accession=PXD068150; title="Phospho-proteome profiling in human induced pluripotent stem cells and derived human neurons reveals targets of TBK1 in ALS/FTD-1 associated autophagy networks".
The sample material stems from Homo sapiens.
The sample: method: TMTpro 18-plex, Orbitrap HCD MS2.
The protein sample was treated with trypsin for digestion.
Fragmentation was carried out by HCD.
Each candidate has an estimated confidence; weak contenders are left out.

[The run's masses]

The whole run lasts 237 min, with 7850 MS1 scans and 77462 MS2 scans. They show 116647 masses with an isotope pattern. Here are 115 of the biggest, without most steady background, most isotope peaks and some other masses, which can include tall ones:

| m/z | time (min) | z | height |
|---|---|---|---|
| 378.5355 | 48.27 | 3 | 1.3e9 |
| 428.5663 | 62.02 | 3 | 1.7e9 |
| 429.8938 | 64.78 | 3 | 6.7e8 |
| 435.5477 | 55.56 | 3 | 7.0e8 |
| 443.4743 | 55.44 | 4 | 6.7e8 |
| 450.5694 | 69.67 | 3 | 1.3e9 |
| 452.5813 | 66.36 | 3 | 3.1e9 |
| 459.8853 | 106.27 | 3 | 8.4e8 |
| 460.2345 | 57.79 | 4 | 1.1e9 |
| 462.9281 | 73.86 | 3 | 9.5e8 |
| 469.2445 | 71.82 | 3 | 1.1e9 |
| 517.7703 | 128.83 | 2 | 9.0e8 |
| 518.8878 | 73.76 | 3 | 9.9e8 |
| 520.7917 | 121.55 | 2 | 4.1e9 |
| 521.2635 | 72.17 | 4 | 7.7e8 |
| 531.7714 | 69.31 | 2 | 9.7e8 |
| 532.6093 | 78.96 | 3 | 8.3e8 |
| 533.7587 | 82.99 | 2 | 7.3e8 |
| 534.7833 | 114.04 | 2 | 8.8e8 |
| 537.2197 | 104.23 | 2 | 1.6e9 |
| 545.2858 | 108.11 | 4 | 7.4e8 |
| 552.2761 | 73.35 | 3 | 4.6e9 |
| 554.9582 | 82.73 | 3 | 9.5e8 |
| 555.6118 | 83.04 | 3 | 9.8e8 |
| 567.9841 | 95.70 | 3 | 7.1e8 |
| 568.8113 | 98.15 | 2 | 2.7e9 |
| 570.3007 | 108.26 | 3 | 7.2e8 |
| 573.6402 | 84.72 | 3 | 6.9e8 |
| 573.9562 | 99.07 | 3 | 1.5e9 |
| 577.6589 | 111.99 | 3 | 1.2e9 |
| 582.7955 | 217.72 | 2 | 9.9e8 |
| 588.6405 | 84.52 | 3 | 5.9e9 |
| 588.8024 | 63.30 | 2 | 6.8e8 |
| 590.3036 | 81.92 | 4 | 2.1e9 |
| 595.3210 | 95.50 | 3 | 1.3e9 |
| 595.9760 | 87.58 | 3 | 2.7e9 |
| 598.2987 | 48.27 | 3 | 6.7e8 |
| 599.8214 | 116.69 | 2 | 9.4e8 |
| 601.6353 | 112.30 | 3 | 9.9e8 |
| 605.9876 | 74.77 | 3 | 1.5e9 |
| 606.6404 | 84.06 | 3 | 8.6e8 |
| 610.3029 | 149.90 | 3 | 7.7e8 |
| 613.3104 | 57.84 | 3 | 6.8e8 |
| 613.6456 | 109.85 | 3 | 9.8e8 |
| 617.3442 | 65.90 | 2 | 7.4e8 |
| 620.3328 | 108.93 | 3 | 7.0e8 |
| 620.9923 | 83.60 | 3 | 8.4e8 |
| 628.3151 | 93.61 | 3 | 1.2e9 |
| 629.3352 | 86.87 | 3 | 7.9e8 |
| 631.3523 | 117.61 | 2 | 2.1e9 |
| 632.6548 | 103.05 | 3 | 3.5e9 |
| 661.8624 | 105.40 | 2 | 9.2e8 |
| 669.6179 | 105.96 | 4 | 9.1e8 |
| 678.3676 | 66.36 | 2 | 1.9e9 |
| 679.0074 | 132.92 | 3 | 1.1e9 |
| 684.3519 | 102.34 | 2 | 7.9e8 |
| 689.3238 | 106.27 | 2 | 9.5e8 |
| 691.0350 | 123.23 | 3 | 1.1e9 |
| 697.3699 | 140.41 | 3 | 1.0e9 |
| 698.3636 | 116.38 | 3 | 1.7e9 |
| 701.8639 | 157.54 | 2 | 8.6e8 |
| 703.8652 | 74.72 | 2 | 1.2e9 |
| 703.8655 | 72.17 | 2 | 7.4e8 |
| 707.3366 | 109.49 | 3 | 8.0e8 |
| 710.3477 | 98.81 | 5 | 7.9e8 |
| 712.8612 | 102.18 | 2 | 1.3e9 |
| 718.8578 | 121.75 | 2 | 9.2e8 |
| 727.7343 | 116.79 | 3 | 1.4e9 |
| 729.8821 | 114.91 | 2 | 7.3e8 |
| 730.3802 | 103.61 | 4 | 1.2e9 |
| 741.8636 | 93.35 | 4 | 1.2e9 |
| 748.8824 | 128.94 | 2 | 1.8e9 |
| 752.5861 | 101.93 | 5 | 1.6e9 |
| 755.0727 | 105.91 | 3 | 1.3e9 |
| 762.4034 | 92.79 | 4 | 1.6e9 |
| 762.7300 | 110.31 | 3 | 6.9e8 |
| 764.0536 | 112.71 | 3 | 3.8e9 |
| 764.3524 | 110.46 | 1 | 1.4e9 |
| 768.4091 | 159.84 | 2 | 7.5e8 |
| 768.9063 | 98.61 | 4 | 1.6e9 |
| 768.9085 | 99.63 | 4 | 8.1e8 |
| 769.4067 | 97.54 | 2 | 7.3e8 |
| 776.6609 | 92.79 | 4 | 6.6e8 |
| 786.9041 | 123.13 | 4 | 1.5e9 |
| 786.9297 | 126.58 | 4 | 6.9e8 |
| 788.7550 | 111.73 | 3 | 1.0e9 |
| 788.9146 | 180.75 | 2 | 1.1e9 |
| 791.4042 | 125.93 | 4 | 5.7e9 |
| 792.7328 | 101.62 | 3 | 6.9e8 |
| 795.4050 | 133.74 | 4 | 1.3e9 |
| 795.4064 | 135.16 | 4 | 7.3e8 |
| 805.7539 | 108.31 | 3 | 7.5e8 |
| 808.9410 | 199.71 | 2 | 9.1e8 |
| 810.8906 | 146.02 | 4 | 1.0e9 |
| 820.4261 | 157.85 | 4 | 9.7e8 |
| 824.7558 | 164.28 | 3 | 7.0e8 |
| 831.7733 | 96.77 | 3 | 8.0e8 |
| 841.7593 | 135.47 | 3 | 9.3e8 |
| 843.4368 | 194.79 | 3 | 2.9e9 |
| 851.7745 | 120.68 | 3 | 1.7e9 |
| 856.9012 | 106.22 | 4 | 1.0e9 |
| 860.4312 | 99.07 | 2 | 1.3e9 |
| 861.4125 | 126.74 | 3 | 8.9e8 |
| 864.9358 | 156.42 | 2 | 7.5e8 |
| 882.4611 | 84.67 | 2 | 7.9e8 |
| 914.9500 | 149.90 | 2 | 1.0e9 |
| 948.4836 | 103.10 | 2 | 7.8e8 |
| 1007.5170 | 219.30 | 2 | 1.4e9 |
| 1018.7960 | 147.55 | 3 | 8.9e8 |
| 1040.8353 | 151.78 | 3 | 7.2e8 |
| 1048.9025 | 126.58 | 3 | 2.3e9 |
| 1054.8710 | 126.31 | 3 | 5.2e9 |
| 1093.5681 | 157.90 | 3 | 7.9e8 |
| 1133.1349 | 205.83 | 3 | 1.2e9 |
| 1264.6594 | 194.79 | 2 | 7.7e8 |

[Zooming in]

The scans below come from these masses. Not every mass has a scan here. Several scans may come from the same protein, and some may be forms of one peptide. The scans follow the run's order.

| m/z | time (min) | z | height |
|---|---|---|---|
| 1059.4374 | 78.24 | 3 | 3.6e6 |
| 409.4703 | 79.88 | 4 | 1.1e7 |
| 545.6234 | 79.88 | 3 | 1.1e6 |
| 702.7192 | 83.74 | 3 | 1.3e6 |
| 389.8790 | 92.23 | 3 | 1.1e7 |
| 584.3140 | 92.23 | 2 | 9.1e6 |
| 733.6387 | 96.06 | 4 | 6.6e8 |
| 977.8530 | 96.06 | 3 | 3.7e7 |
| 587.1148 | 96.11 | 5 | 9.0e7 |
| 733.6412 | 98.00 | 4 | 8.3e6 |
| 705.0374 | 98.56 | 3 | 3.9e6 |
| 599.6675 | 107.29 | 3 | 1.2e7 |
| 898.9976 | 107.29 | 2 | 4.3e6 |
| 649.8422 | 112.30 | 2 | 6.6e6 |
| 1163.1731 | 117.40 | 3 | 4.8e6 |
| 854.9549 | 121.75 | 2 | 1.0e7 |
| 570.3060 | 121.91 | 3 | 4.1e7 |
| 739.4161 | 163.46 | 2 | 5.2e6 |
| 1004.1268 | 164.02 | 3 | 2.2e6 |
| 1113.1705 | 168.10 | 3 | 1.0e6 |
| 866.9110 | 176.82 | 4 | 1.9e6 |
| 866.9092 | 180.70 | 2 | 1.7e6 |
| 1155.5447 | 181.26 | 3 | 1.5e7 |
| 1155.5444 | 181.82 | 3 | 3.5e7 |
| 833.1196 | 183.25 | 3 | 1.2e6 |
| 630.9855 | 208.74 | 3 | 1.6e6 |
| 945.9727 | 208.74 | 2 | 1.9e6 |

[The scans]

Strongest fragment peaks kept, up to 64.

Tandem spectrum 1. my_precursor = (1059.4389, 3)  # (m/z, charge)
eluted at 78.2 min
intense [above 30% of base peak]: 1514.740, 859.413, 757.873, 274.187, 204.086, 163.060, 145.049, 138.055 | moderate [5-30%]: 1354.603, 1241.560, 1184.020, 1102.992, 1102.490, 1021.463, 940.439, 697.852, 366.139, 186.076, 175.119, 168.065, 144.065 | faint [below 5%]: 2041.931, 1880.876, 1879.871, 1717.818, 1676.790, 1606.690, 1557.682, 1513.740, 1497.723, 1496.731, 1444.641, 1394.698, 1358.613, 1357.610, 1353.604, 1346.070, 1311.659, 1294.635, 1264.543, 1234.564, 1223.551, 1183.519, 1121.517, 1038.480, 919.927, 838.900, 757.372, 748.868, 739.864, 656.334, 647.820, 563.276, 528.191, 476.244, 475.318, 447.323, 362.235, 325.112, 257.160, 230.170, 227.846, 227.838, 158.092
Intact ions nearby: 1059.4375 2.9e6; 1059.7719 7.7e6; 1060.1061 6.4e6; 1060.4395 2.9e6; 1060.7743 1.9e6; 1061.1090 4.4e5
Labelled peaks: y1 +R at 175.12 | y2 +V at 274.19 | y4 +SD at 476.24 | y5 +S at 563.28 | b1 +[TMTpro]-G at 362.24 | b2 +I at 475.32 | b7 at 1038.48 | y1-NH3 at 158.09 | y2-NH3 at 257.16 | b7-NH3 at 1021.46 | a2 at 447.32 | HexNAc fragment at 138.06 | HexNAc fragment at 144.07 | HexNAc-2H2O at 168.07 | HexNAc-H2O at 186.08 | HexNAc at 204.09 | HexHexNAc at 366.14 | Hex2HexNAc at 528.19 | Y0²⁺ at 656.33 | Y1²⁺ at 757.87 | Y2²⁺ at 859.41 | Y3²⁺ at 940.44 | Y5²⁺ at 1102.49 | Y0 at 1311.66 | Y1 at 1514.74 | Y2 at 1717.82 | Y3 at 1879.87 | Y4 at 2041.93 | Y5²⁺ iso1 at 1102.99 | Y3 iso1 at 1880.88
Match: [TMTpro]-GIC[Carbamidomethyl]N[Glycan:HexNAc2Hex9]SSDVR (fairly confident)
Source protein: Attractin (ATRN, O75882)

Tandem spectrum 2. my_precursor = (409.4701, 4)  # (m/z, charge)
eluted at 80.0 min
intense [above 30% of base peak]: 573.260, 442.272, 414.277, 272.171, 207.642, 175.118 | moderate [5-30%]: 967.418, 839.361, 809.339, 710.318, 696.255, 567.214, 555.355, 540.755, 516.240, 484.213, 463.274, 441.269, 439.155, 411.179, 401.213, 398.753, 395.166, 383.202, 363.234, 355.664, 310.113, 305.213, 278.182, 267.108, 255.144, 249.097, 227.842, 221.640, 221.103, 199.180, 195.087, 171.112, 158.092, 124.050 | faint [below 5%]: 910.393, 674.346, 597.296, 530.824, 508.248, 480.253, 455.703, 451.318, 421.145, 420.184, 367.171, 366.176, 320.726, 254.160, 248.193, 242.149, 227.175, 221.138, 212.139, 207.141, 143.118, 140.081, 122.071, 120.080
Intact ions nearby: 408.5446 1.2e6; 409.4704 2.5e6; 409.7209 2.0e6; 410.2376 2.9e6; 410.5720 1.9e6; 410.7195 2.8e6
Labelled peaks: y1 +R at 175.12 | y2 +P at 272.17 | y3 +E at 401.21 | y4 +D at 516.24 | y5 +G at 573.26 | y6 +H at 710.32 | y6²⁺ at 355.66 | y7 +E at 839.36 | y7²⁺ at 420.18 | y8 +A at 910.39 | y8²⁺ at 455.70 | y9 +G at 967.42 | y9²⁺ at 484.21 | y10²⁺ +L at 540.76 | y11²⁺ +L at 597.30 | b1 +[TMTpro]-H at 442.27 | b1²⁺ at 221.64 | b2 +L at 555.36 | b2²⁺ at 278.18 | b4²⁺ +LG at 363.23 | b5²⁺ +A at 398.75 | b6²⁺ +E at 463.27 | y1-NH3 at 158.09 | y2-H2O at 254.16 | y2-NH3 at 255.14 | y3-H2O at 383.20 | y7-H2O²⁺ at 411.18 | a1 at 414.28 | internal LG-CO at 143.12 | internal LG at 171.11 | internal HG at 195.09 | internal LL-CO at 199.18 | internal LL at 227.18 | internal LGA at 242.15 | internal EH-H2O at 249.10 | internal EH at 267.11 | internal HGD at 310.11 | internal GAEH at 395.17 | internal EHGD at 439.16 | intact tag at 305.21
Match: [TMTpro]-HLLGAEHGDEPR (confident)
Source protein: WD repeat-containing protein 18 (WDR18, Q9BV38)

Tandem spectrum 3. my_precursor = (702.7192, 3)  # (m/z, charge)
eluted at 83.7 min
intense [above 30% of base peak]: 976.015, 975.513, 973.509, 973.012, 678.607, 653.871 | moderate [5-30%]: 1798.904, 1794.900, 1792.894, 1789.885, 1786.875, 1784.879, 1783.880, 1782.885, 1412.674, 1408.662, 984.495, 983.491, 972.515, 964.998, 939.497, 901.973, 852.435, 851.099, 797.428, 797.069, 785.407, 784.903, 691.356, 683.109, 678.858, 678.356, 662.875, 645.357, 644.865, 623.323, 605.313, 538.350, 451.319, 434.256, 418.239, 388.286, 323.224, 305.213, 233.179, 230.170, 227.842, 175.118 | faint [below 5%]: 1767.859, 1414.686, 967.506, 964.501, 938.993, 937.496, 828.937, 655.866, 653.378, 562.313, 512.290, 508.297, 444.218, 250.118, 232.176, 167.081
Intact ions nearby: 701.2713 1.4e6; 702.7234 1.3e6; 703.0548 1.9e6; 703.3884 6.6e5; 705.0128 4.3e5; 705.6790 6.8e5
Labelled peaks: y1 +K[TMTpro] at 451.32 | y2 +S at 538.35 | y3 +D at 653.38 | y5 +GS at 797.43 | y7 +GE at 983.49 | b1 +[TMTpro]-E at 434.26 | b2 +Q at 562.31 | b3 +E at 691.36 | b9²⁺ at 784.90 | intact tag at 305.21 | b9²⁺ iso1 at 785.41
Match: [TMTpro]-EQEK[TMTpro]GEGSDSK[TMTpro] (fairly confident)
Source protein: La-related protein 1 (LARP1, Q6PKG0)

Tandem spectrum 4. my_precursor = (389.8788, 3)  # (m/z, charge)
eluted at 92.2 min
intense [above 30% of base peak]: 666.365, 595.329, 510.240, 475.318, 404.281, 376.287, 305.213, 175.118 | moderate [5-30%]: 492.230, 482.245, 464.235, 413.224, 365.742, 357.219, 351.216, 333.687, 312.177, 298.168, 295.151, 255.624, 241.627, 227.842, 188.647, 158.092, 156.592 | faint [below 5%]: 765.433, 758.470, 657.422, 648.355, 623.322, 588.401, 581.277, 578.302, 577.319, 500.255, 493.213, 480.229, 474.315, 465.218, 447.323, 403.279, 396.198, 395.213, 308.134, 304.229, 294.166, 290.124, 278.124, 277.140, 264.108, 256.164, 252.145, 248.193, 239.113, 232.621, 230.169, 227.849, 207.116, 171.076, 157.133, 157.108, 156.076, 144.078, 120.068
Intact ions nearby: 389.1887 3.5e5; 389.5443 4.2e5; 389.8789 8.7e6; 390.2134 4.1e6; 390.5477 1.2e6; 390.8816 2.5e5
Labelled peaks: y1 +R at 175.12 | y2 +H at 312.18 | y2²⁺ at 156.59 | y3 +T at 413.22 | y3²⁺ at 207.12 | b1 +[TMTpro]-V at 404.28 | b2 +A at 475.32 | b3 +L at 588.40 | y1-H2O at 157.11 | y1-NH3 at 158.09 | y2-H2O at 294.17 | y2-NH3 at 295.15 | y3-H2O at 395.21 | y3-NH3 at 396.20 | y4-H3PO4 at 482.25 | y4-H3PO4²⁺ at 241.63 | y5-H3PO4 at 595.33 | y5-H3PO4²⁺ at 298.17 | y6-H3PO4 at 666.37 | y6-H3PO4²⁺ at 333.69 | b4-H3PO4 at 657.42 | b5-H3PO4 at 758.47 | a1 at 376.29 | a2 at 447.32 | precursor-H3PO4³⁺ at 357.22 | internal TH at 239.11 | intact tag at 305.21
Match: [TMTpro]-VALS[Phospho]THR (confident)
Source protein: Phosphorylase b kinase gamma catalytic chain, liver/testis isoform (PHKG2, P15735)

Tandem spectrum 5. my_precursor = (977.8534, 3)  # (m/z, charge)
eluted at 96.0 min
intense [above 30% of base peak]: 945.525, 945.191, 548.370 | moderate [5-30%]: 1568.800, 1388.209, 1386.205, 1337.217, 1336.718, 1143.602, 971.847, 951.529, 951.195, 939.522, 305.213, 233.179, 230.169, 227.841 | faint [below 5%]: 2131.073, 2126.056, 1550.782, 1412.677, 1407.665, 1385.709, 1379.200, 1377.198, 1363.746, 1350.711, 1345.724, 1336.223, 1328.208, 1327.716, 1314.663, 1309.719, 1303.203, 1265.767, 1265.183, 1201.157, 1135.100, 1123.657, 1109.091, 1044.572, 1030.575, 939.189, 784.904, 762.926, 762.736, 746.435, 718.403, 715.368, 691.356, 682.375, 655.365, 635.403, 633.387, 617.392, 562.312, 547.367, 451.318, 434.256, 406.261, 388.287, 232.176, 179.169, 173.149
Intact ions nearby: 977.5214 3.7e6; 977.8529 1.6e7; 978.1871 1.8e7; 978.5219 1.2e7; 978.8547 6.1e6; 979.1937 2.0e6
Relative to scan 3, this peptide measures about 825.40 Da heavier. Shared peaks include that scan's b1, b2, b3, b9²⁺ and y1. Moved by the same mass: that scan's y2 to 1363.75 (y6 here).
Labelled peaks: y1 +K[TMTpro] at 451.32 | y2 +P at 548.37 | y3 +S[Phospho] at 715.37 | y6 +SK[TMTpro]E at 1363.75 | y6²⁺ at 682.38 | b1 +[TMTpro]-E at 434.26 | b2 +Q at 562.31 | b3 +E at 691.36 | b4 +K[TMTpro] at 1123.66 | b6 +GE at 1309.72 | b6²⁺ at 655.37 | b9 +GSD at 1568.80 | b9²⁺ at 784.90 | b11²⁺ +SK[TMTpro] at 1044.57 | b12²⁺ +E at 1109.09 | y3-H3PO4 at 617.39 | y4-H3PO4 at 746.44 | y6-H3PO4 at 1265.77 | y6-H2O at 1345.72 | y6-H3PO4²⁺ at 633.39 | y9-H3PO4²⁺ at 762.93 | b9-H2O at 1550.78 | b13-H3PO4²⁺ at 1143.60 | a1 at 406.26 | precursor-H3PO4³⁺ at 945.19 | precursor-H2O³⁺ at 971.85 | intact tag at 305.21 | precursor-H3PO4³⁺ iso1 at 945.53
Match: [TMTpro]-EQEK[TMTpro]GEGSDSK[TMTpro]ES[Phospho]PK[TMTpro] (confident)
Source protein: La-related protein 1 (LARP1, Q6PKG0)

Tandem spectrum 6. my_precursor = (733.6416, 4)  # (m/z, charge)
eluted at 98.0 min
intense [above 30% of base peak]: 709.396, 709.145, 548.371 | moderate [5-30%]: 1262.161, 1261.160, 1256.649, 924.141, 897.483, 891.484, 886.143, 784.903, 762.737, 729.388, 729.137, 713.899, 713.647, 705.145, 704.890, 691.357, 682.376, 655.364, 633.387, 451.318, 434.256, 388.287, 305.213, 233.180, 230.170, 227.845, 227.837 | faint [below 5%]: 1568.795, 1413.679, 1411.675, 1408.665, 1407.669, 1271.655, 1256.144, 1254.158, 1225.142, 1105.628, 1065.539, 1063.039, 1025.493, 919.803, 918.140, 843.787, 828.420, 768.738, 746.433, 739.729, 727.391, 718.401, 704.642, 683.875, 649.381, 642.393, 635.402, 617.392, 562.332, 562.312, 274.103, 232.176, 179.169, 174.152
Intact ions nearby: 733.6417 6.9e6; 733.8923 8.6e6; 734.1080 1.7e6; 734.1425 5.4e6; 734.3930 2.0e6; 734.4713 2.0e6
The same neutral mass as scan 5, in a different charge state, but 2 min later. The peaks in common include that scan's b2, b3, b6²⁺, b9, b9²⁺, y1, y2 and y6²⁺.
Labelled peaks: y1 +K[TMTpro] at 451.32 | y2 +P at 548.37 | y6²⁺ at 682.38 | b1 +[TMTpro]-E at 434.26 | b2 +Q at 562.31 | b3 +E at 691.36 | b4²⁺ +K[TMTpro] at 562.33 | b6²⁺ +GE at 655.36 | b7²⁺ +G at 683.88 | b8²⁺ +S at 727.39 | b9 +D at 1568.80 | b9²⁺ at 784.90 | b10²⁺ +S at 828.42 | b12³⁺ +K[TMTpro]E at 739.73 | y3-H3PO4 at 617.39 | y4-H3PO4 at 746.43 | y6-H3PO4²⁺ at 633.39 | precursor-H3PO4⁴⁺ at 709.15 | precursor-H2O⁴⁺ at 729.14 | precursor-NH3⁴⁺ at 729.39 | internal EGS at 274.10 | internal SK[TMTpro]E at 649.38 | intact tag at 305.21 | precursor-H3PO4⁴⁺ iso1 at 709.40
Match: [TMTpro]-EQEK[TMTpro]GEGSDSK[TMTpro]ES[Phospho]PK[TMTpro] (fairly confident); alternatively [TMTpro]-EQEK[TMTpro]GEGSDS[Phospho]K[TMTpro]ESPK[TMTpro] (doubtful)
Source protein: La-related protein 1 (LARP1, Q6PKG0)

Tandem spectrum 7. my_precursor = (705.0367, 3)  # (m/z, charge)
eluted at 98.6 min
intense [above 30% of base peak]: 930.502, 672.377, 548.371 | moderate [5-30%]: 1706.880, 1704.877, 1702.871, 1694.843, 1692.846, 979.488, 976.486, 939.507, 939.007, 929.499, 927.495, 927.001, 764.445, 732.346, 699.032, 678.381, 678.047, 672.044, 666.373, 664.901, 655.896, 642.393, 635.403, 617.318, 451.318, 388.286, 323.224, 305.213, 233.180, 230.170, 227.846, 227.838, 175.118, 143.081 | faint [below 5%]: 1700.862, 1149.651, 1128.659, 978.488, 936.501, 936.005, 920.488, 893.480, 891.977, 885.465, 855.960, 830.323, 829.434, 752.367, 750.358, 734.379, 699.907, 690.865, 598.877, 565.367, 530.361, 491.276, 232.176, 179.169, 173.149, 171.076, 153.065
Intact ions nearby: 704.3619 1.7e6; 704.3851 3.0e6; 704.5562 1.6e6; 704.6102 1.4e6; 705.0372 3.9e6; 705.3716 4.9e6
Against scan 5, the neutral mass is about 818.45 Da lighter. Recurring here: that scan's y1 and y2. Shifted by that mass: that scan's b6 to 491.28 (b2 here).
Labelled peaks: y1 +K[TMTpro] at 451.32 | y2 +P at 548.37 | y3 +S at 635.40 | y4 +E at 764.45 | y5²⁺ +K[TMTpro] at 598.88 | y6²⁺ +S at 642.39 | y7²⁺ +D at 699.91 | b2 +[TMTpro]-GE at 491.28 | b5 +GS[Phospho]D at 830.32 | y2-H2O at 530.36 | b4-H3PO4 at 617.32 | b5-H3PO4 at 732.35 | b8-H3PO4²⁺ at 690.87 | b9-H3PO4²⁺ at 734.38 | precursor-H3PO4³⁺ at 672.38 | precursor-H2O³⁺ at 699.03 | intact tag at 305.21
Match: [TMTpro]-GEGS[Phospho]DSK[TMTpro]ESPK[TMTpro] (confident)
Source protein: La-related protein 1 (LARP1, Q6PKG0)

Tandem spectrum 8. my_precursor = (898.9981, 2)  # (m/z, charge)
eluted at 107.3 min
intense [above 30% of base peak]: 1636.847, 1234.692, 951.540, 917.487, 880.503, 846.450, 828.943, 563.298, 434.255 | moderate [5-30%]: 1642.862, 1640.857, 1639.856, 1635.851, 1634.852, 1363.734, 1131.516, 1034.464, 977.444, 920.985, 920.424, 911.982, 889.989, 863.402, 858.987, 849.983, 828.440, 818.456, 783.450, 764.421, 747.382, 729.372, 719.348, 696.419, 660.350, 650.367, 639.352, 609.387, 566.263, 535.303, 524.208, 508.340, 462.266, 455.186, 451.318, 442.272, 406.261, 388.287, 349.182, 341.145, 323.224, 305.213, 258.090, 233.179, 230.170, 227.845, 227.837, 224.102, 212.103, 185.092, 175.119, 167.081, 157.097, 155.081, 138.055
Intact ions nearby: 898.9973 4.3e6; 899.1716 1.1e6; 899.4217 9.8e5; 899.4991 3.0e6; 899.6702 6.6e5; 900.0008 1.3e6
Labelled peaks: y1 +K[TMTpro] at 451.32 | y2 +G at 508.34 | y3 +T at 609.39 | y4 +S at 696.42 | y5 +S at 783.45 | y6 +P at 880.50 | y7 +A at 951.54 | y10 +PSV at 1234.69 | y11 +E at 1363.73 | b1 +[TMTpro]-E at 434.26 | b2 +E at 563.30 | b3 +P at 660.35 | b4 +S at 747.38 | b5 +V at 846.45 | b6 +A at 917.49 | b4-H2O at 729.37 | b5-H2O at 828.44 | a1 at 406.26 | a2 at 535.30 | a5 at 818.46 | precursor-H2O²⁺ at 889.99 | internal PS-CO at 157.10 | internal PS-H2O at 167.08 | internal PS at 185.09 | intact tag at 305.21
Match: [TMTpro]-EEPSVAPSSTGK[TMTpro] (confident)
Source protein: NADH dehydrogenase [ubiquinone] 1 alpha subcomplex assembly factor 2 (NDUFAF2, Q8N183)

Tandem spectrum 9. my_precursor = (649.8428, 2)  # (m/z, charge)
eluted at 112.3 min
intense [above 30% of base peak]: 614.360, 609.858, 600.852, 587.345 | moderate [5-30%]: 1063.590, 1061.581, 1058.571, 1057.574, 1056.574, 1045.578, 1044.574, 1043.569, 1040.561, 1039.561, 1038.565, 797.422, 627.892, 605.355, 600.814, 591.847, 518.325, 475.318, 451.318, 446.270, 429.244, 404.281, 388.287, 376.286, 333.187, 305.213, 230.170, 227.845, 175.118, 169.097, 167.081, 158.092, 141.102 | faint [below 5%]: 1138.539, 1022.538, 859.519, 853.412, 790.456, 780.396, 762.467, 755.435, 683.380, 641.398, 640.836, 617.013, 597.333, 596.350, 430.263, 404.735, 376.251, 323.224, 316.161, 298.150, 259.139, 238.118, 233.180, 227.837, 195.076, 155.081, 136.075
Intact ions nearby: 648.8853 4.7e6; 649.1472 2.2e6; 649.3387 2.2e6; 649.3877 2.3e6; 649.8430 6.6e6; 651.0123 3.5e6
Labelled peaks: y1 +R at 175.12 | y3 +GT at 333.19 | y4 +L at 446.27 | y6 +PA at 614.36 | b1 +[TMTpro]-V at 404.28 | b2 +N at 518.33 | b5 +S[Phospho]PA at 853.41 | y1-NH3 at 158.09 | y2-NH3 at 259.14 | y3-NH3 at 316.16 | y4-NH3 at 429.24 | y6-H2O at 596.35 | y6-NH3 at 597.33 | y7-H3PO4 at 683.38 | y8-H3PO4 at 797.42 | b3-H3PO4 at 587.35 | b5-H3PO4 at 755.44 | a1 at 376.29 | precursor-H3PO4²⁺ at 600.85 | precursor-H2O²⁺ at 640.84 | internal PA-CO at 141.10 | internal PA at 169.10 | intact tag at 305.21
Match: [TMTpro]-VNS[Phospho]PALGTR (confident)
Source protein: Zinc finger protein 34 (ZNF34, Q8IZ26)

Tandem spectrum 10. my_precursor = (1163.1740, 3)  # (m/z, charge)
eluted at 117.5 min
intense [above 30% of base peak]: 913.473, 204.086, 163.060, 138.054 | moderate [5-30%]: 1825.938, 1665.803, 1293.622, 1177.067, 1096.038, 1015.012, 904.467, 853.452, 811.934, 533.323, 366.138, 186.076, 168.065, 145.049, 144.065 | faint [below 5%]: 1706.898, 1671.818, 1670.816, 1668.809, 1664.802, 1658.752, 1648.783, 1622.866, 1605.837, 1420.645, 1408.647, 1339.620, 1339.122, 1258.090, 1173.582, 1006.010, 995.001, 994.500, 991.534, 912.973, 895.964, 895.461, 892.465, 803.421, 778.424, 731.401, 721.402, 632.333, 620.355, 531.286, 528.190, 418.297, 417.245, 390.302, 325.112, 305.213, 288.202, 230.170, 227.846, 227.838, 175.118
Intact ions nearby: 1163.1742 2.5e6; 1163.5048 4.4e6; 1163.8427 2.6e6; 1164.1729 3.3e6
Labelled peaks: y1 +R at 175.12 | y2 +L at 288.20 | y3 +E at 417.25 | y4 +N at 531.29 | y5 +T at 632.33 | y6 +V at 731.40 | b1 +[TMTpro]-I at 418.30 | b2 +D at 533.32 | b3 +S at 620.36 | b4 +T at 721.40 | b5 +G at 778.42 | b6 +N at 892.47 | b7 +V at 991.53 | a1 at 390.30 | HexNAc fragment at 138.05 | HexNAc fragment at 144.07 | HexNAc-2H2O at 168.07 | HexNAc-H2O at 186.08 | HexNAc at 204.09 | HexHexNAc at 366.14 | Hex2HexNAc at 528.19 | Y0²⁺ at 811.93 | Y1²⁺ at 913.47 | Y2²⁺ at 1015.01 | Y3²⁺ at 1096.04 | Y4²⁺ at 1177.07 | Y5²⁺ at 1258.09 | Y0 at 1622.87 | Y1 at 1825.94 | intact tag at 305.21
Match: [TMTpro]-IDSTGN[Glycan:HexNAc2Hex9]VTNELR (fairly confident)
Source protein: Attractin (ATRN, O75882)

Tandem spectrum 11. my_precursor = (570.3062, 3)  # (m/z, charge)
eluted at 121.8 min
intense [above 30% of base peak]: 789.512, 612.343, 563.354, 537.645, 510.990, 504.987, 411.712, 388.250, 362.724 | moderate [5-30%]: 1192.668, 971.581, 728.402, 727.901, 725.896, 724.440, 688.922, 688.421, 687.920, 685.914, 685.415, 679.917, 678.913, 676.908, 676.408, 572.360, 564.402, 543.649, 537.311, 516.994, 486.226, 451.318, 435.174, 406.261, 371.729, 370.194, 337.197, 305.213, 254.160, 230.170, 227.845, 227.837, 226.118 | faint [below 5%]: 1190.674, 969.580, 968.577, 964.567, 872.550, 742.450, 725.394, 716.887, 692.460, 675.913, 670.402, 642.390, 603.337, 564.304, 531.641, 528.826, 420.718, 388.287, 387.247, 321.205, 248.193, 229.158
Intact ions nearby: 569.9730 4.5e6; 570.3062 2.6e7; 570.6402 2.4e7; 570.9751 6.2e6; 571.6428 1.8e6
Labelled peaks: y1 +K[TMTpro] at 451.32 | y2 +L at 564.40 | y3 +Q at 692.46 | y4 +P at 789.51 | y7²⁺ +PRT[Phospho] at 612.34 | b1 +[TMTpro]-T[Phospho] at 486.23 | b3²⁺ +PR at 370.19 | y5-H3PO4 at 872.55 | y7-H3PO4²⁺ at 563.35 | y7-H2O²⁺ at 603.34 | b3-H3PO4²⁺ at 321.21 | b4-H3PO4²⁺ at 411.71 | precursor-H3PO4³⁺ at 537.65 | precursor-H2O³⁺ at 564.30 | internal PRT[Phospho] at 435.17 | intact tag at 305.21
Match: [TMTpro]-T[Phospho]PRT[Phospho]PQLK[TMTpro] (confident)
Source protein: La-related protein 1 (LARP1, Q6PKG0)

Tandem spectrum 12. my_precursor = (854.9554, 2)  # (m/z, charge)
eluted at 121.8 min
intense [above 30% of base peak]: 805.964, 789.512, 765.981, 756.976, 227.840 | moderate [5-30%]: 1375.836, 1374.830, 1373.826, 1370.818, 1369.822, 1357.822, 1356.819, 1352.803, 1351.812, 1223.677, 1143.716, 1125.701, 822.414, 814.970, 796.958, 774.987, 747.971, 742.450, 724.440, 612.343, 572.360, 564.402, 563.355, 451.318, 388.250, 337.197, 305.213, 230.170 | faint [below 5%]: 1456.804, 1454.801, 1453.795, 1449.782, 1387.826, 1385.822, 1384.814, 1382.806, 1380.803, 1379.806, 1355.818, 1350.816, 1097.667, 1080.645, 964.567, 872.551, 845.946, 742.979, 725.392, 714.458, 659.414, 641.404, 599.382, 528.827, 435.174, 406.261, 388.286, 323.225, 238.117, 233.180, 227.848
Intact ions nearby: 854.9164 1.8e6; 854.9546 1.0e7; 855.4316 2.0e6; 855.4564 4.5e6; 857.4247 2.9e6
Same neutral mass as scan 11, in a different charge state and at about the same time. Recurring here: scan 11's y1, y2, y4 and y7²⁺.
Labelled peaks: y1 +K[TMTpro] at 451.32 | y2 +L at 564.40 | y4 +PQ at 789.51 | y7 +PRT[Phospho] at 1223.68 | y7²⁺ at 612.34 | y5-H3PO4 at 872.55 | y7-H3PO4 at 1125.70 | y7-H3PO4²⁺ at 563.36 | b3-H3PO4 at 641.40 | b4-H3PO4 at 822.41 | precursor-H3PO4²⁺ at 805.96 | precursor-H2O²⁺ at 845.95 | internal PRT[Phospho] at 435.17 | intact tag at 305.21
Match: [TMTpro]-T[Phospho]PRT[Phospho]PQLK[TMTpro] (confident)
Source protein: La-related protein 1 (LARP1, Q6PKG0)

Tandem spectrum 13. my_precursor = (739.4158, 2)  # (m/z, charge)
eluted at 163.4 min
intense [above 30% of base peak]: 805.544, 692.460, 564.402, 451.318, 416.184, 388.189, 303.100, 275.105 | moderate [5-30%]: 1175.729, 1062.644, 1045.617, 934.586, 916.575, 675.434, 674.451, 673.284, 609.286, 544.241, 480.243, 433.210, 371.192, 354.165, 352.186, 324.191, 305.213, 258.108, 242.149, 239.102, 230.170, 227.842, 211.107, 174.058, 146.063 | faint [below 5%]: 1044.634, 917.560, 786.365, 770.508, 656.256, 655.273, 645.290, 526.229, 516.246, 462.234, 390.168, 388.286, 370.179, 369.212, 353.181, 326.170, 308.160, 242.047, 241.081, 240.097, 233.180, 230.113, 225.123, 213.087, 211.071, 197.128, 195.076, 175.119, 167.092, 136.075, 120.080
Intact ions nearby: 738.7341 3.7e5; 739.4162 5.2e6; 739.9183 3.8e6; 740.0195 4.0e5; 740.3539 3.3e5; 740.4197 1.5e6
Labelled peaks: none made
Match: unidentified

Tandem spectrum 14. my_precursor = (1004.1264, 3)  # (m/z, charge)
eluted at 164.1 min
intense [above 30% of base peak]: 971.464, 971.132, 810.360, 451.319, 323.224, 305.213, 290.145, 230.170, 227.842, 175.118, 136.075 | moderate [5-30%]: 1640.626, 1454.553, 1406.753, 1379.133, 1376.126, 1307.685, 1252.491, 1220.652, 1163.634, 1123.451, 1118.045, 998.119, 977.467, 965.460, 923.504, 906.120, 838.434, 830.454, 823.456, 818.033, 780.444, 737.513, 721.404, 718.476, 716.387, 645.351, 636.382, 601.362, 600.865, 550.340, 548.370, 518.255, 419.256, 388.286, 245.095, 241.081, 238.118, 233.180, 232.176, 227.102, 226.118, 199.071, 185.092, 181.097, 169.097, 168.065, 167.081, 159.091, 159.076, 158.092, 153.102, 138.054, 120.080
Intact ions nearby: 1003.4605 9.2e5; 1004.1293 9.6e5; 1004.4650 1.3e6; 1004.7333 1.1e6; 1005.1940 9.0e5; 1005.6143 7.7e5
Labelled peaks: y1 +R at 175.12 | y2 +D at 290.15 | y4 +ID at 518.26 | y6 +YE at 810.36 | b1 +[TMTpro]-K[TMTpro] at 737.51 | b4²⁺ +NTF at 550.34 | b5²⁺ +T at 600.87 | b6²⁺ +A at 636.38 | b9²⁺ +WSD at 830.45 | y1-NH3 at 158.09 | y9-H3PO4 at 1123.45 | y10-H3PO4 at 1252.49 | y12-H3PO4 at 1454.55 | y13-H3PO4 at 1640.63 | precursor-H3PO4³⁺ at 971.13 | precursor-NH3³⁺ at 998.12 | imm F at 120.08 | imm Y at 136.08 | imm W at 159.09 | intact tag at 305.21 | b5²⁺ iso1 at 601.36 | precursor-H3PO4³⁺ iso1 at 971.46
Match: [TMTpro]-K[TMTpro]NTFTAWSDEES[Phospho]DYEIDDR as its M+1 isotope (confident)
Source protein: La-related protein 1 (LARP1, Q6PKG0)

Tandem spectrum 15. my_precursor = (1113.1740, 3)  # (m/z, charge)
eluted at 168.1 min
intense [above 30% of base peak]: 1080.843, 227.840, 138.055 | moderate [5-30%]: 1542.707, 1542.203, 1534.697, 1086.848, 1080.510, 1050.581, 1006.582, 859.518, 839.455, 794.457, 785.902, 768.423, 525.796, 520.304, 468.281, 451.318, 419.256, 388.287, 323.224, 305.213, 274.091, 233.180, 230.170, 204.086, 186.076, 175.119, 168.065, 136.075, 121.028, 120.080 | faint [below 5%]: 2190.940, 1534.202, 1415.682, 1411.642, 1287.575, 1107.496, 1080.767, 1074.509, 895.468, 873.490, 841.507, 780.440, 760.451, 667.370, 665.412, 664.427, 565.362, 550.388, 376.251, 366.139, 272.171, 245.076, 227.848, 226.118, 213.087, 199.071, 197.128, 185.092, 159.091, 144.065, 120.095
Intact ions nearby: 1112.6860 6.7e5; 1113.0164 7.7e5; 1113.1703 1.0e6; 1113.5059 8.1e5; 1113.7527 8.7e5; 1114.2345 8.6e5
Labelled peaks: y1 +K[TMTpro] at 451.32 | y2 +N at 565.36 | y3 +V at 664.43 | y5²⁺ +RD at 468.28 | y6 +D at 1050.58 | y6²⁺ at 525.80 | y10²⁺ at 785.90 | b1 +[TMTpro]-N at 419.26 | b2 +T at 520.30 | b3 +F at 667.37 | b4 +T at 768.42 | b5 +A at 839.46 | precursor-H3PO4³⁺ at 1080.51 | precursor-NH3³⁺ at 1107.50 | imm F at 120.08 | imm Y at 136.08 | imm W at 159.09 | intact tag at 305.21
Match: [TMTpro]-NTFTAWS[Phospho]DEESDYEIDDRDVNK[TMTpro] (tentative); alternatively [TMTpro]-NTFTAWSDEES[Phospho]DYEIDDRDVNK[TMTpro] (tentative)
Source protein: La-related protein 1 (LARP1, Q6PKG0)

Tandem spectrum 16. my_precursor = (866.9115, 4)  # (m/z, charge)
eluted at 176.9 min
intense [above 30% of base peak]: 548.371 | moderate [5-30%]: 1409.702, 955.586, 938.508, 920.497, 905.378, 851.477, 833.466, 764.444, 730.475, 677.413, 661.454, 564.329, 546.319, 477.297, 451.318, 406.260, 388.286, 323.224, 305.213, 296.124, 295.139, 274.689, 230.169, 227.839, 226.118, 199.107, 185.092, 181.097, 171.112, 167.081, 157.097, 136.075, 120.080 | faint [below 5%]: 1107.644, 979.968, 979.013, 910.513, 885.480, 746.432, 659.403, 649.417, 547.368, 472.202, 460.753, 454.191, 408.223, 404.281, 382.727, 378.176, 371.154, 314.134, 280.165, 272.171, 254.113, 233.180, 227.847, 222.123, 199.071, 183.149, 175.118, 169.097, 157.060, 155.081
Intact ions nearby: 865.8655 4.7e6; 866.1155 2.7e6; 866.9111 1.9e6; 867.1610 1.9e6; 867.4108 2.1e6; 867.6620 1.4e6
Labelled peaks: y1 +K[TMTpro] at 451.32 | y2 +P at 548.37 | y2²⁺ at 274.69 | y3 +L at 661.45 | b1 +[TMTpro]-T at 406.26 | b2 +A at 477.30 | b3 +S at 564.33 | b4 +I at 677.41 | b5 +S at 764.44 | b6 +S at 851.48 | b7 +S at 938.51 | b12 at 1409.70 | y4-H3PO4 at 730.48 | y6-H3PO4 at 955.59 | b3-H2O at 546.32 | b4-H2O at 659.40 | b5-H2O at 746.43 | b6-H2O at 833.47 | b7-H2O at 920.50 | a4 at 649.42 | a7 at 910.51 | internal VG at 157.10 | internal SP-H2O at 167.08 | internal TP-CO at 171.11 | internal TP-H2O at 181.10 | internal SP at 185.09 | internal TP at 199.11 | internal PQ at 226.12 | internal PSE-H2O at 296.12 | internal PSE at 314.13 | internal PSEG at 371.15 | internal PSEGT at 472.20 | imm Y at 136.08 | intact tag at 305.21
Match: [TMTpro]-TASISSSPSEGTPTVGSYGC[Carbamidomethyl]T[Phospho]PQS[Phospho]LPK[TMTpro] (tentative); alternatively [TMTpro]-TASISSSPSEGTPTVGS[Phospho]YGC[Carbamidomethyl]TPQS[Phospho]LPK[TMTpro] (doubtful); alternatively [TMTpro]-TASISSSPSEGTPT[Phospho]VGSYGC[Carbamidomethyl]TPQS[Phospho]LPK[TMTpro] (doubtful); alternatively [TMTpro]-TASISSSPSEGTPTVGSY[Phospho]GC[Carbamidomethyl]TPQS[Phospho]LPK[TMTpro] (doubtful)
Source protein: La-related protein 1 (LARP1, Q6PKG0)

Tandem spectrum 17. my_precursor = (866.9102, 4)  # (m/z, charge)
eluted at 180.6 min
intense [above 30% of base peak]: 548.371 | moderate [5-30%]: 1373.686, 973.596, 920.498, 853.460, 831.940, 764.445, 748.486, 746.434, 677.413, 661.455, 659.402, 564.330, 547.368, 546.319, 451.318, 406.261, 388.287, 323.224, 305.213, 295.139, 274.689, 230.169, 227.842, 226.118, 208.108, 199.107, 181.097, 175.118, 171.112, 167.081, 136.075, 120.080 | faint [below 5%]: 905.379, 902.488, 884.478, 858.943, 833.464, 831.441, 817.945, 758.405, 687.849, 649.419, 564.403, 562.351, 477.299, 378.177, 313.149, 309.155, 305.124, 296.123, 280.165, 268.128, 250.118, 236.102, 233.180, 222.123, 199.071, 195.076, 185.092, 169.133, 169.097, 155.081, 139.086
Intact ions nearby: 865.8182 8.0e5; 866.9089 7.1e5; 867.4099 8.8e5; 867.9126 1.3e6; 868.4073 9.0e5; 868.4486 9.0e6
Labelled peaks: y1 +K[TMTpro] at 451.32 | y2 +P at 548.37 | y2²⁺ at 274.69 | y3 +L at 661.46 | y4 +S at 748.49 | y6 +PQ at 973.60 | b1 +[TMTpro]-T at 406.26 | b2 +A at 477.30 | b3 +S at 564.33 | b4 +I at 677.41 | b5 +S at 764.45 | b3-H2O at 546.32 | b4-H2O at 659.40 | b5-H2O at 746.43 | b6-H2O at 833.46 | b7-H3PO4 at 920.50 | a4 at 649.42 | internal PS-H2O at 167.08 | internal PT-CO at 171.11 | internal PT-H2O at 181.10 | internal PS at 185.09 | internal PT at 199.11 | internal PQ at 226.12 | internal PQS-H2O at 295.14 | internal PQS at 313.15 | imm Y at 136.08 | intact tag at 305.21
Match: [TMTpro]-TASISSS[Phospho]PSEGT[Phospho]PTVGSYGC[Carbamidomethyl]TPQSLPK[TMTpro] (doubtful); alternatively [TMTpro]-TASISSS[Phospho]PSEGTPTVGSYGC[Carbamidomethyl]T[Phospho]PQSLPK[TMTpro] (doubtful); alternatively [TMTpro]-TASISS[Phospho]SPSEGT[Phospho]PTVGSYGC[Carbamidomethyl]TPQSLPK[TMTpro] (doubtful); alternatively [TMTpro]-TASISSS[Phospho]PSEGTPTVGS[Phospho]YGC[Carbamidomethyl]TPQSLPK[TMTpro] (doubtful)
Source protein: La-related protein 1 (LARP1, Q6PKG0), if the peptide is right

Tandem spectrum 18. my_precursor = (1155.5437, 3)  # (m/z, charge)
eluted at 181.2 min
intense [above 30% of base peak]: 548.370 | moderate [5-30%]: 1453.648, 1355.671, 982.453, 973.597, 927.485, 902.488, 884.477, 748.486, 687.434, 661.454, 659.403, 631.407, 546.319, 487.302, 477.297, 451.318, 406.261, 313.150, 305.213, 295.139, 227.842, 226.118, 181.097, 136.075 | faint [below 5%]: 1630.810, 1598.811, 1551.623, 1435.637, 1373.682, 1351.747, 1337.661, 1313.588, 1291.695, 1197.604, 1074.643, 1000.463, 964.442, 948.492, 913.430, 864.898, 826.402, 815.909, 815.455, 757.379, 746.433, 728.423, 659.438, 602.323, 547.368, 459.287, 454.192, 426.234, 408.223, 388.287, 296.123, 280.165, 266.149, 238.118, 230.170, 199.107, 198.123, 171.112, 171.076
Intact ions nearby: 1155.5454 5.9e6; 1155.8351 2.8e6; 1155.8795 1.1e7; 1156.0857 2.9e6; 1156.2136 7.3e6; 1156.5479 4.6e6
Labelled peaks: y1 +K[TMTpro] at 451.32 | y2 +P at 548.37 | y3 +L at 661.45 | y4 +S at 748.49 | y6 +PQ at 973.60 | y6²⁺ at 487.30 | y7 +T at 1074.64 | y9 +GC[Carbamidomethyl] at 1291.70 | y12 +GSY at 1598.81 | y15²⁺ +PTV at 948.49 | b1 +[TMTpro]-T at 406.26 | b2 +A at 477.30 | b4 +S[Phospho]I at 757.38 | b2-H2O at 459.29 | b3-H3PO4 at 546.32 | b4-H3PO4 at 659.40 | b5-H3PO4 at 746.43 | b5-H2O at 826.40 | b6-H3PO4 at 913.43 | b7-H3PO4 at 1000.46 | b10-H3PO4 at 1313.59 | b12-H2O at 1551.62 | internal TP-CO at 171.11 | internal TP-H2O at 181.10 | internal PQ-CO at 198.12 | internal TP at 199.11 | internal PQ at 226.12 | internal PQS-H2O at 295.14 | internal PQS at 313.15 | internal PQSL at 426.23 | imm Y at 136.08 | intact tag at 305.21
Match: [TMTpro]-TAS[Phospho]ISS[Phospho]SPSEGTPTVGSYGC[Carbamidomethyl]TPQSLPK[TMTpro] (tentative); alternatively [TMTpro]-TAS[Phospho]ISSS[Phospho]PSEGTPTVGSYGC[Carbamidomethyl]TPQSLPK[TMTpro] (doubtful)
Source protein: La-related protein 1 (LARP1, Q6PKG0)

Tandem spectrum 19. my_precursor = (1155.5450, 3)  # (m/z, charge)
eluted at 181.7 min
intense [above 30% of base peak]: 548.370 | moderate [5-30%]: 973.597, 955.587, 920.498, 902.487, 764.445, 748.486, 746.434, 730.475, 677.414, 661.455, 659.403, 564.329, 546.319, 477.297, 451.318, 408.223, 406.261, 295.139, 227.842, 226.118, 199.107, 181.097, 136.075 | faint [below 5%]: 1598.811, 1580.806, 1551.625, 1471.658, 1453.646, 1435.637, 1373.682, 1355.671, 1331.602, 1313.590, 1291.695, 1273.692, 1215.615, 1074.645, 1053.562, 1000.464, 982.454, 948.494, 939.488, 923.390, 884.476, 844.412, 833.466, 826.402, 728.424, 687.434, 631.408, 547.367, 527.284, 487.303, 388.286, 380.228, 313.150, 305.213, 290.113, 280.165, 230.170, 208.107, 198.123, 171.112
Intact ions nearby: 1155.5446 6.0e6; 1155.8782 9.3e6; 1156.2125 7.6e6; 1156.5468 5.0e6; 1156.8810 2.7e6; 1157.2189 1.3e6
Labelled peaks: y1 +K[TMTpro] at 451.32 | y2 +P at 548.37 | y3 +L at 661.46 | y4 +S at 748.49 | y6 +PQ at 973.60 | y6²⁺ at 487.30 | y7 +T at 1074.65 | y9 +GC[Carbamidomethyl] at 1291.70 | y12 +GSY at 1598.81 | y15²⁺ +PTV at 948.49 | b1 +[TMTpro]-T at 406.26 | b2 +A at 477.30 | b3 +S at 564.33 | b4 +I at 677.41 | b5 +S at 764.45 | b10 at 1331.60 | y4-H2O at 730.48 | y6-H2O at 955.59 | y9-H2O at 1273.69 | y12-H2O at 1580.81 | y15-H2O²⁺ at 939.49 | b3-H2O at 546.32 | b4-H2O at 659.40 | b5-H2O at 746.43 | b6-H2O at 833.47 | b7-H3PO4 at 920.50 | b7-H2O at 1000.46 | b10-H2O at 1313.59 | b12-H3PO4 at 1471.66 | b12-H2O at 1551.63 | internal PT-CO at 171.11 | internal PT-H2O at 181.10 | internal PQ-CO at 198.12 | internal PT at 199.11 | internal PQ at 226.12 | internal PQS-H2O at 295.14 | internal PQS at 313.15 | imm Y at 136.08 | intact tag at 305.21
Match: [TMTpro]-TASISSS[Phospho]PSEGT[Phospho]PTVGSYGC[Carbamidomethyl]TPQSLPK[TMTpro] (doubtful); alternatively [TMTpro]-TASIS[Phospho]SSPSEGT[Phospho]PTVGSYGC[Carbamidomethyl]TPQSLPK[TMTpro] (doubtful); alternatively [TMTpro]-TASISS[Phospho]SPSEGT[Phospho]PTVGSYGC[Carbamidomethyl]TPQSLPK[TMTpro] (doubtful); alternatively [TMTpro]-TASISSS[Phospho]PS[Phospho]EGTPTVGSYGC[Carbamidomethyl]TPQSLPK[TMTpro] (doubtful)
Source protein: La-related protein 1 (LARP1, Q6PKG0), if the peptide is right

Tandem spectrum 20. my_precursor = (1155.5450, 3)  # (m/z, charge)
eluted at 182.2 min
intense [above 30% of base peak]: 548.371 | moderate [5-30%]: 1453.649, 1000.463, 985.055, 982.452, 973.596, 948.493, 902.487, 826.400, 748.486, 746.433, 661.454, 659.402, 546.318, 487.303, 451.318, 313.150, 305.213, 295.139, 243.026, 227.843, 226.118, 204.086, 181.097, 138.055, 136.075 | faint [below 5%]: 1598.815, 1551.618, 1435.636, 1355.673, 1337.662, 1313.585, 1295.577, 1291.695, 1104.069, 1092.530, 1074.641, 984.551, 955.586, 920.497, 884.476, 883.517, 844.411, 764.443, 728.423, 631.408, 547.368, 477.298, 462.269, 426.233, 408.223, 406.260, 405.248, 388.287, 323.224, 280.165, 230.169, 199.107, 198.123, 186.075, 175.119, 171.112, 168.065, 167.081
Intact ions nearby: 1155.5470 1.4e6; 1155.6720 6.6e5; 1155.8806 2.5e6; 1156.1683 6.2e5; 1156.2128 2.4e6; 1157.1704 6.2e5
Labelled peaks: y1 +K[TMTpro] at 451.32 | y2 +P at 548.37 | y3 +L at 661.45 | y4 +S at 748.49 | y6 +PQ at 973.60 | y6²⁺ at 487.30 | y7 +T at 1074.64 | y9 +GC[Carbamidomethyl] at 1291.70 | y12 +GSY at 1598.82 | y15²⁺ +PTV at 948.49 | b1 +[TMTpro]-T at 406.26 | b2 +A at 477.30 | b5 +S[Phospho]IS at 844.41 | y6-H2O at 955.59 | b3-H3PO4 at 546.32 | b4-H3PO4 at 659.40 | b5-H3PO4 at 746.43 | b5-H2O at 826.40 | b7-H3PO4 at 920.50 | b7-H2O at 1000.46 | b10-H3PO4 at 1313.59 | b12-H2O at 1551.62 | internal TP-CO at 171.11 | internal TP-H2O at 181.10 | internal PQ-CO at 198.12 | internal TP at 199.11 | internal PQ at 226.12 | internal PQS-H2O at 295.14 | internal PQS at 313.15 | internal PQSL at 426.23 | imm Y at 136.08 | intact tag at 305.21
Match: [TMTpro]-TAS[Phospho]ISSSPS[Phospho]EGTPTVGSYGC[Carbamidomethyl]TPQSLPK[TMTpro] (doubtful); alternatively [TMTpro]-TAS[Phospho]ISSS[Phospho]PSEGTPTVGSYGC[Carbamidomethyl]TPQSLPK[TMTpro] (doubtful); alternatively [TMTpro]-TAS[Phospho]ISSSPSEGT[Phospho]PTVGSYGC[Carbamidomethyl]TPQSLPK[TMTpro] (doubtful); alternatively [TMTpro]-TAS[Phospho]ISS[Phospho]SPSEGTPTVGSYGC[Carbamidomethyl]TPQSLPK[TMTpro] (doubtful)
Source protein: La-related protein 1 (LARP1, Q6PKG0)

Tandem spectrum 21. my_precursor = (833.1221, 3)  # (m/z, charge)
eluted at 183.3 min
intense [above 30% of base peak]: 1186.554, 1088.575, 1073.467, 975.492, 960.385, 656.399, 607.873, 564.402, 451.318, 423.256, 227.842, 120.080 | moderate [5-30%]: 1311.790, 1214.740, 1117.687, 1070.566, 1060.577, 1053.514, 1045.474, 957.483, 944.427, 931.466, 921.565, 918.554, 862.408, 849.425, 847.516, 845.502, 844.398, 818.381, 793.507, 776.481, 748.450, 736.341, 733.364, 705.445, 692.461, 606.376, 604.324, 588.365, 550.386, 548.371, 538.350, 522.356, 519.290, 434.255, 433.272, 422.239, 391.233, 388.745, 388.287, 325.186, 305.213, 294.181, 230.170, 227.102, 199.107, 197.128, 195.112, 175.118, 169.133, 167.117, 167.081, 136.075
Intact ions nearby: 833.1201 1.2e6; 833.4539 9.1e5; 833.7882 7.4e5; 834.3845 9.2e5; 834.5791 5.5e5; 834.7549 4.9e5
Labelled peaks: y1 +K[TMTpro] at 451.32 | y2 +I at 564.40 | y3 +Q at 692.46 | y4 +T at 793.51 | y5 +Q at 921.57 | y7 +PV at 1117.69 | y8 +P at 1214.74 | y8²⁺ at 607.87 | y9 +P at 1311.79 | y9²⁺ at 656.40 | b1 +[TMTpro]-E at 434.26 | b5 at 960.39 | b6 +L at 1073.47 | b7 +L at 1186.55 | y4-NH3 at 776.48 | y4-NH3²⁺ at 388.75 | b3-H3PO4 at 604.32 | b4-H3PO4 at 733.36 | b5-H3PO4 at 862.41 | b6-H3PO4 at 975.49 | b7-H3PO4 at 1088.58 | a6 at 1045.47 | internal PP-CO at 167.12 | internal PV-CO at 169.13 | internal PP at 195.11 | internal PV at 197.13 | internal PPV at 294.18 | internal PVQ at 325.19 | internal PPPV at 391.23 | internal PPVQ at 422.24 | internal PPPVQ at 519.29 | intact tag at 305.21
Match: [TMTpro]-ETS[Phospho]EELLPPPVQTQIK[TMTpro] (leaning); alternatively [TMTpro]-ET[Phospho]SEELLPPPVQTQIK[TMTpro] (doubtful)
Source protein: NADH dehydrogenase [ubiquinone] 1 alpha subcomplex assembly factor 2 (NDUFAF2, Q8N183)

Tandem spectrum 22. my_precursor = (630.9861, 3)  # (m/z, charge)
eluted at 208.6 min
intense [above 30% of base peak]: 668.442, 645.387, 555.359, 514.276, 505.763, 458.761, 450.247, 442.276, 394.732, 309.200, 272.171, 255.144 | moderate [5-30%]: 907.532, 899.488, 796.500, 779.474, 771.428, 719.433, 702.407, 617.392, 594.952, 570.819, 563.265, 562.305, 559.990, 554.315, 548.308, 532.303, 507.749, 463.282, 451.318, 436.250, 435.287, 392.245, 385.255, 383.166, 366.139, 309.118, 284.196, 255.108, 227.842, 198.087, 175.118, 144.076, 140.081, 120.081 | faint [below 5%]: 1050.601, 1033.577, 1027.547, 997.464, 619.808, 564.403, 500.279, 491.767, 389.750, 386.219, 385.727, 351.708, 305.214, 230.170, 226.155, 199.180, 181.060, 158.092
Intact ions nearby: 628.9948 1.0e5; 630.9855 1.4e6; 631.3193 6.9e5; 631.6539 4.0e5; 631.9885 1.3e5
Labelled peaks: y1 +R at 175.12 | y2 +P at 272.17 | y3 +L at 385.26 | y4 +G at 442.28 | y5 +L at 555.36 | y6 +L at 668.44 | y7 +Q at 796.50 | b1 +[TMTpro]-S at 392.25 | b2 +A at 463.28 | y1-NH3 at 158.09 | y2-NH3 at 255.14 | y7-NH3 at 779.47 | y8-NH3 at 907.53 | y10-H3PO4 at 1050.60 | b3-H3PO4 at 532.30 | b4-H3PO4 at 645.39 | b5-H3PO4 at 702.41 | b7-H3PO4 at 997.46 | a2 at 435.29 | internal LLG at 284.20 | intact tag at 305.21
Match: [TMTpro]-SAS[Phospho]LGS[Phospho]QQLLGLPR (confident)
Source protein: Netrin receptor UNC5B (UNC5B, Q8IZJ1)

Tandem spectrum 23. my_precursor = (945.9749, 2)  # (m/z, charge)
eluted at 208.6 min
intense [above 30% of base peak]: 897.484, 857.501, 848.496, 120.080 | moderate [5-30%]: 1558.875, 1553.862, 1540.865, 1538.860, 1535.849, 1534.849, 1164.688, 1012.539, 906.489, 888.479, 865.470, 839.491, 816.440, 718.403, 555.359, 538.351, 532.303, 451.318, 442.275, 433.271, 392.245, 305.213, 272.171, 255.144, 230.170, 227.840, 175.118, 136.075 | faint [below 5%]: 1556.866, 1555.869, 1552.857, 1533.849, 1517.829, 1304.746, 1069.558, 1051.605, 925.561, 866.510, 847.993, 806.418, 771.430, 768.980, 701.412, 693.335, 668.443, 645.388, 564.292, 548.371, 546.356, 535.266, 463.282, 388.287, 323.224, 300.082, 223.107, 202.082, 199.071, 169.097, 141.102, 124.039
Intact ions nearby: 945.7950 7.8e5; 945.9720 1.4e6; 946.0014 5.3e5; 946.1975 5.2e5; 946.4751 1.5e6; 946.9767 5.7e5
The same neutral mass as scan 22, in a different charge state and at about the same time. Recurring here: that scan's b1, b2, y1, y2, y4, y5 and y6.
Labelled peaks: y1 +R at 175.12 | y2 +P at 272.17 | y4 +GL at 442.28 | y5 +L at 555.36 | y6 +L at 668.44 | b1 +[TMTpro]-S at 392.25 | b2 +A at 463.28 | y2-NH3 at 255.14 | b3-H3PO4 at 532.30 | b4-H3PO4 at 645.39 | intact tag at 305.21
Match: [TMTpro]-SAS[Phospho]LGS[Phospho]QQLLGLPR (fairly confident)
Source protein: Netrin receptor UNC5B (UNC5B, Q8IZJ1)

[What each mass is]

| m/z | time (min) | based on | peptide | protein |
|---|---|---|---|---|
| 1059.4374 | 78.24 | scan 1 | [TMTpro]-GIC[Carbamidomethyl]N[Glycan:HexNAc2Hex9]SSDVR | ATRN |
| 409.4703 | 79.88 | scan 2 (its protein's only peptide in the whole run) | [TMTpro]-HLLGAEHGDEPR | WDR18 (rests on one peptide) |
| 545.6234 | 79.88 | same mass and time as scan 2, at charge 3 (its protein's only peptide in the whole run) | [TMTpro]-HLLGAEHGDEPR | WDR18 (rests on one peptide) |
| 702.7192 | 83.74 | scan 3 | [TMTpro]-EQEK[TMTpro]GEGSDSK[TMTpro] | LARP1 |
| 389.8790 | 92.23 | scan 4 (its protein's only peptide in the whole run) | [TMTpro]-VALS[Phospho]THR | PHKG2 (rests on one peptide) |
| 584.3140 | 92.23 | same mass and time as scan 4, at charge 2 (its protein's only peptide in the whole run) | [TMTpro]-VALS[Phospho]THR | PHKG2 (rests on one peptide) |
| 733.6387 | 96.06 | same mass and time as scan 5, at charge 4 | [TMTpro]-EQEK[TMTpro]GEGSDSK[TMTpro]ES[Phospho]PK[TMTpro] | LARP1 |
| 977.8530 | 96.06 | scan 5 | [TMTpro]-EQEK[TMTpro]GEGSDSK[TMTpro]ES[Phospho]PK[TMTpro] | LARP1 |
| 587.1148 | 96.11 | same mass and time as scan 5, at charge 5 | [TMTpro]-EQEK[TMTpro]GEGSDSK[TMTpro]ES[Phospho]PK[TMTpro] | LARP1 |
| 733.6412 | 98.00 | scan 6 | [TMTpro]-EQEK[TMTpro]GEGSDSK[TMTpro]ES[Phospho]PK[TMTpro] (site uncertain) | LARP1 |
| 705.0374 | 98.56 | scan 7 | [TMTpro]-GEGS[Phospho]DSK[TMTpro]ESPK[TMTpro] | LARP1 |
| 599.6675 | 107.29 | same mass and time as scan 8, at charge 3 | [TMTpro]-EEPSVAPSSTGK[TMTpro] | NDUFAF2 |
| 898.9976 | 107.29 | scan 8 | [TMTpro]-EEPSVAPSSTGK[TMTpro] | NDUFAF2 |
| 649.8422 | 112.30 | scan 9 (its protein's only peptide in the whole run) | [TMTpro]-VNS[Phospho]PALGTR | ZNF34 (rests on one peptide) |
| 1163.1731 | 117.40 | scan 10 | [TMTpro]-IDSTGN[Glycan:HexNAc2Hex9]VTNELR | ATRN |
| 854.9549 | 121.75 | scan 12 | [TMTpro]-T[Phospho]PRT[Phospho]PQLK[TMTpro] | LARP1 |
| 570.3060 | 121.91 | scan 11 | [TMTpro]-T[Phospho]PRT[Phospho]PQLK[TMTpro] | LARP1 |
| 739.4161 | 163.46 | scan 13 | no label | - |
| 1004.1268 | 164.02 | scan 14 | [TMTpro]-K[TMTpro]NTFTAWSDEES[Phospho]DYEIDDR as its M+1 isotope | LARP1 |
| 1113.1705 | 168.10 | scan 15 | [TMTpro]-NTFTAWS[Phospho]DEESDYEIDDRDVNK[TMTpro] (site uncertain) | LARP1 |
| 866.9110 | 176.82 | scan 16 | [TMTpro]-TASISSSPSEGTPTVGSYGC[Carbamidomethyl]T[Phospho]PQS[Phospho]LPK[TMTpro] (site uncertain) | LARP1 |
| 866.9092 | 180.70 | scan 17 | [TMTpro]-TASISSS[Phospho]PSEGT[Phospho]PTVGSYGC[Carbamidomethyl]TPQSLPK[TMTpro] (only a guess) | LARP1, if the peptide is right |
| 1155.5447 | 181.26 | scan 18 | [TMTpro]-TAS[Phospho]ISS[Phospho]SPSEGTPTVGSYGC[Carbamidomethyl]TPQSLPK[TMTpro] (site uncertain) | LARP1 |
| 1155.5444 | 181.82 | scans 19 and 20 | [TMTpro]-TASISSS[Phospho]PSEGT[Phospho]PTVGSYGC[Carbamidomethyl]TPQSLPK[TMTpro] (only a guess) | LARP1, if the peptide is right |
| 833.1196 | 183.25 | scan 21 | [TMTpro]-ETS[Phospho]EELLPPPVQTQIK[TMTpro] (site uncertain) | NDUFAF2 |
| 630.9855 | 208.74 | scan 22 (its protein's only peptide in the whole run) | [TMTpro]-SAS[Phospho]LGS[Phospho]QQLLGLPR | UNC5B (rests on one peptide) |
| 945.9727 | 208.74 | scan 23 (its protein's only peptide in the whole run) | [TMTpro]-SAS[Phospho]LGS[Phospho]QQLLGLPR | UNC5B (rests on one peptide) |

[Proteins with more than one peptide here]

- Scans 1 and 10: 2 peptides of Attractin (ATRN, O75882). These scans cover residues 297-305 and 411-422 of its 1429 residues.
- Scans 3, 5, 6, 7, 11, 12, 14, 15, 16, 18 and 20: 7 peptides of La-related protein 1 (LARP1, Q6PKG0). These scans cover residues 208-222, 620-642, 785-792 and 845-871 of its 1096 residues. Scans 17 and 19 may belong here too.
- Scans 8 and 21: 2 peptides of NADH dehydrogenase [ubiquinone] 1 alpha subcomplex assembly factor 2 (NDUFAF2, Q8N183). These scans cover residues 115-130 and 141-152 of its 169 residues.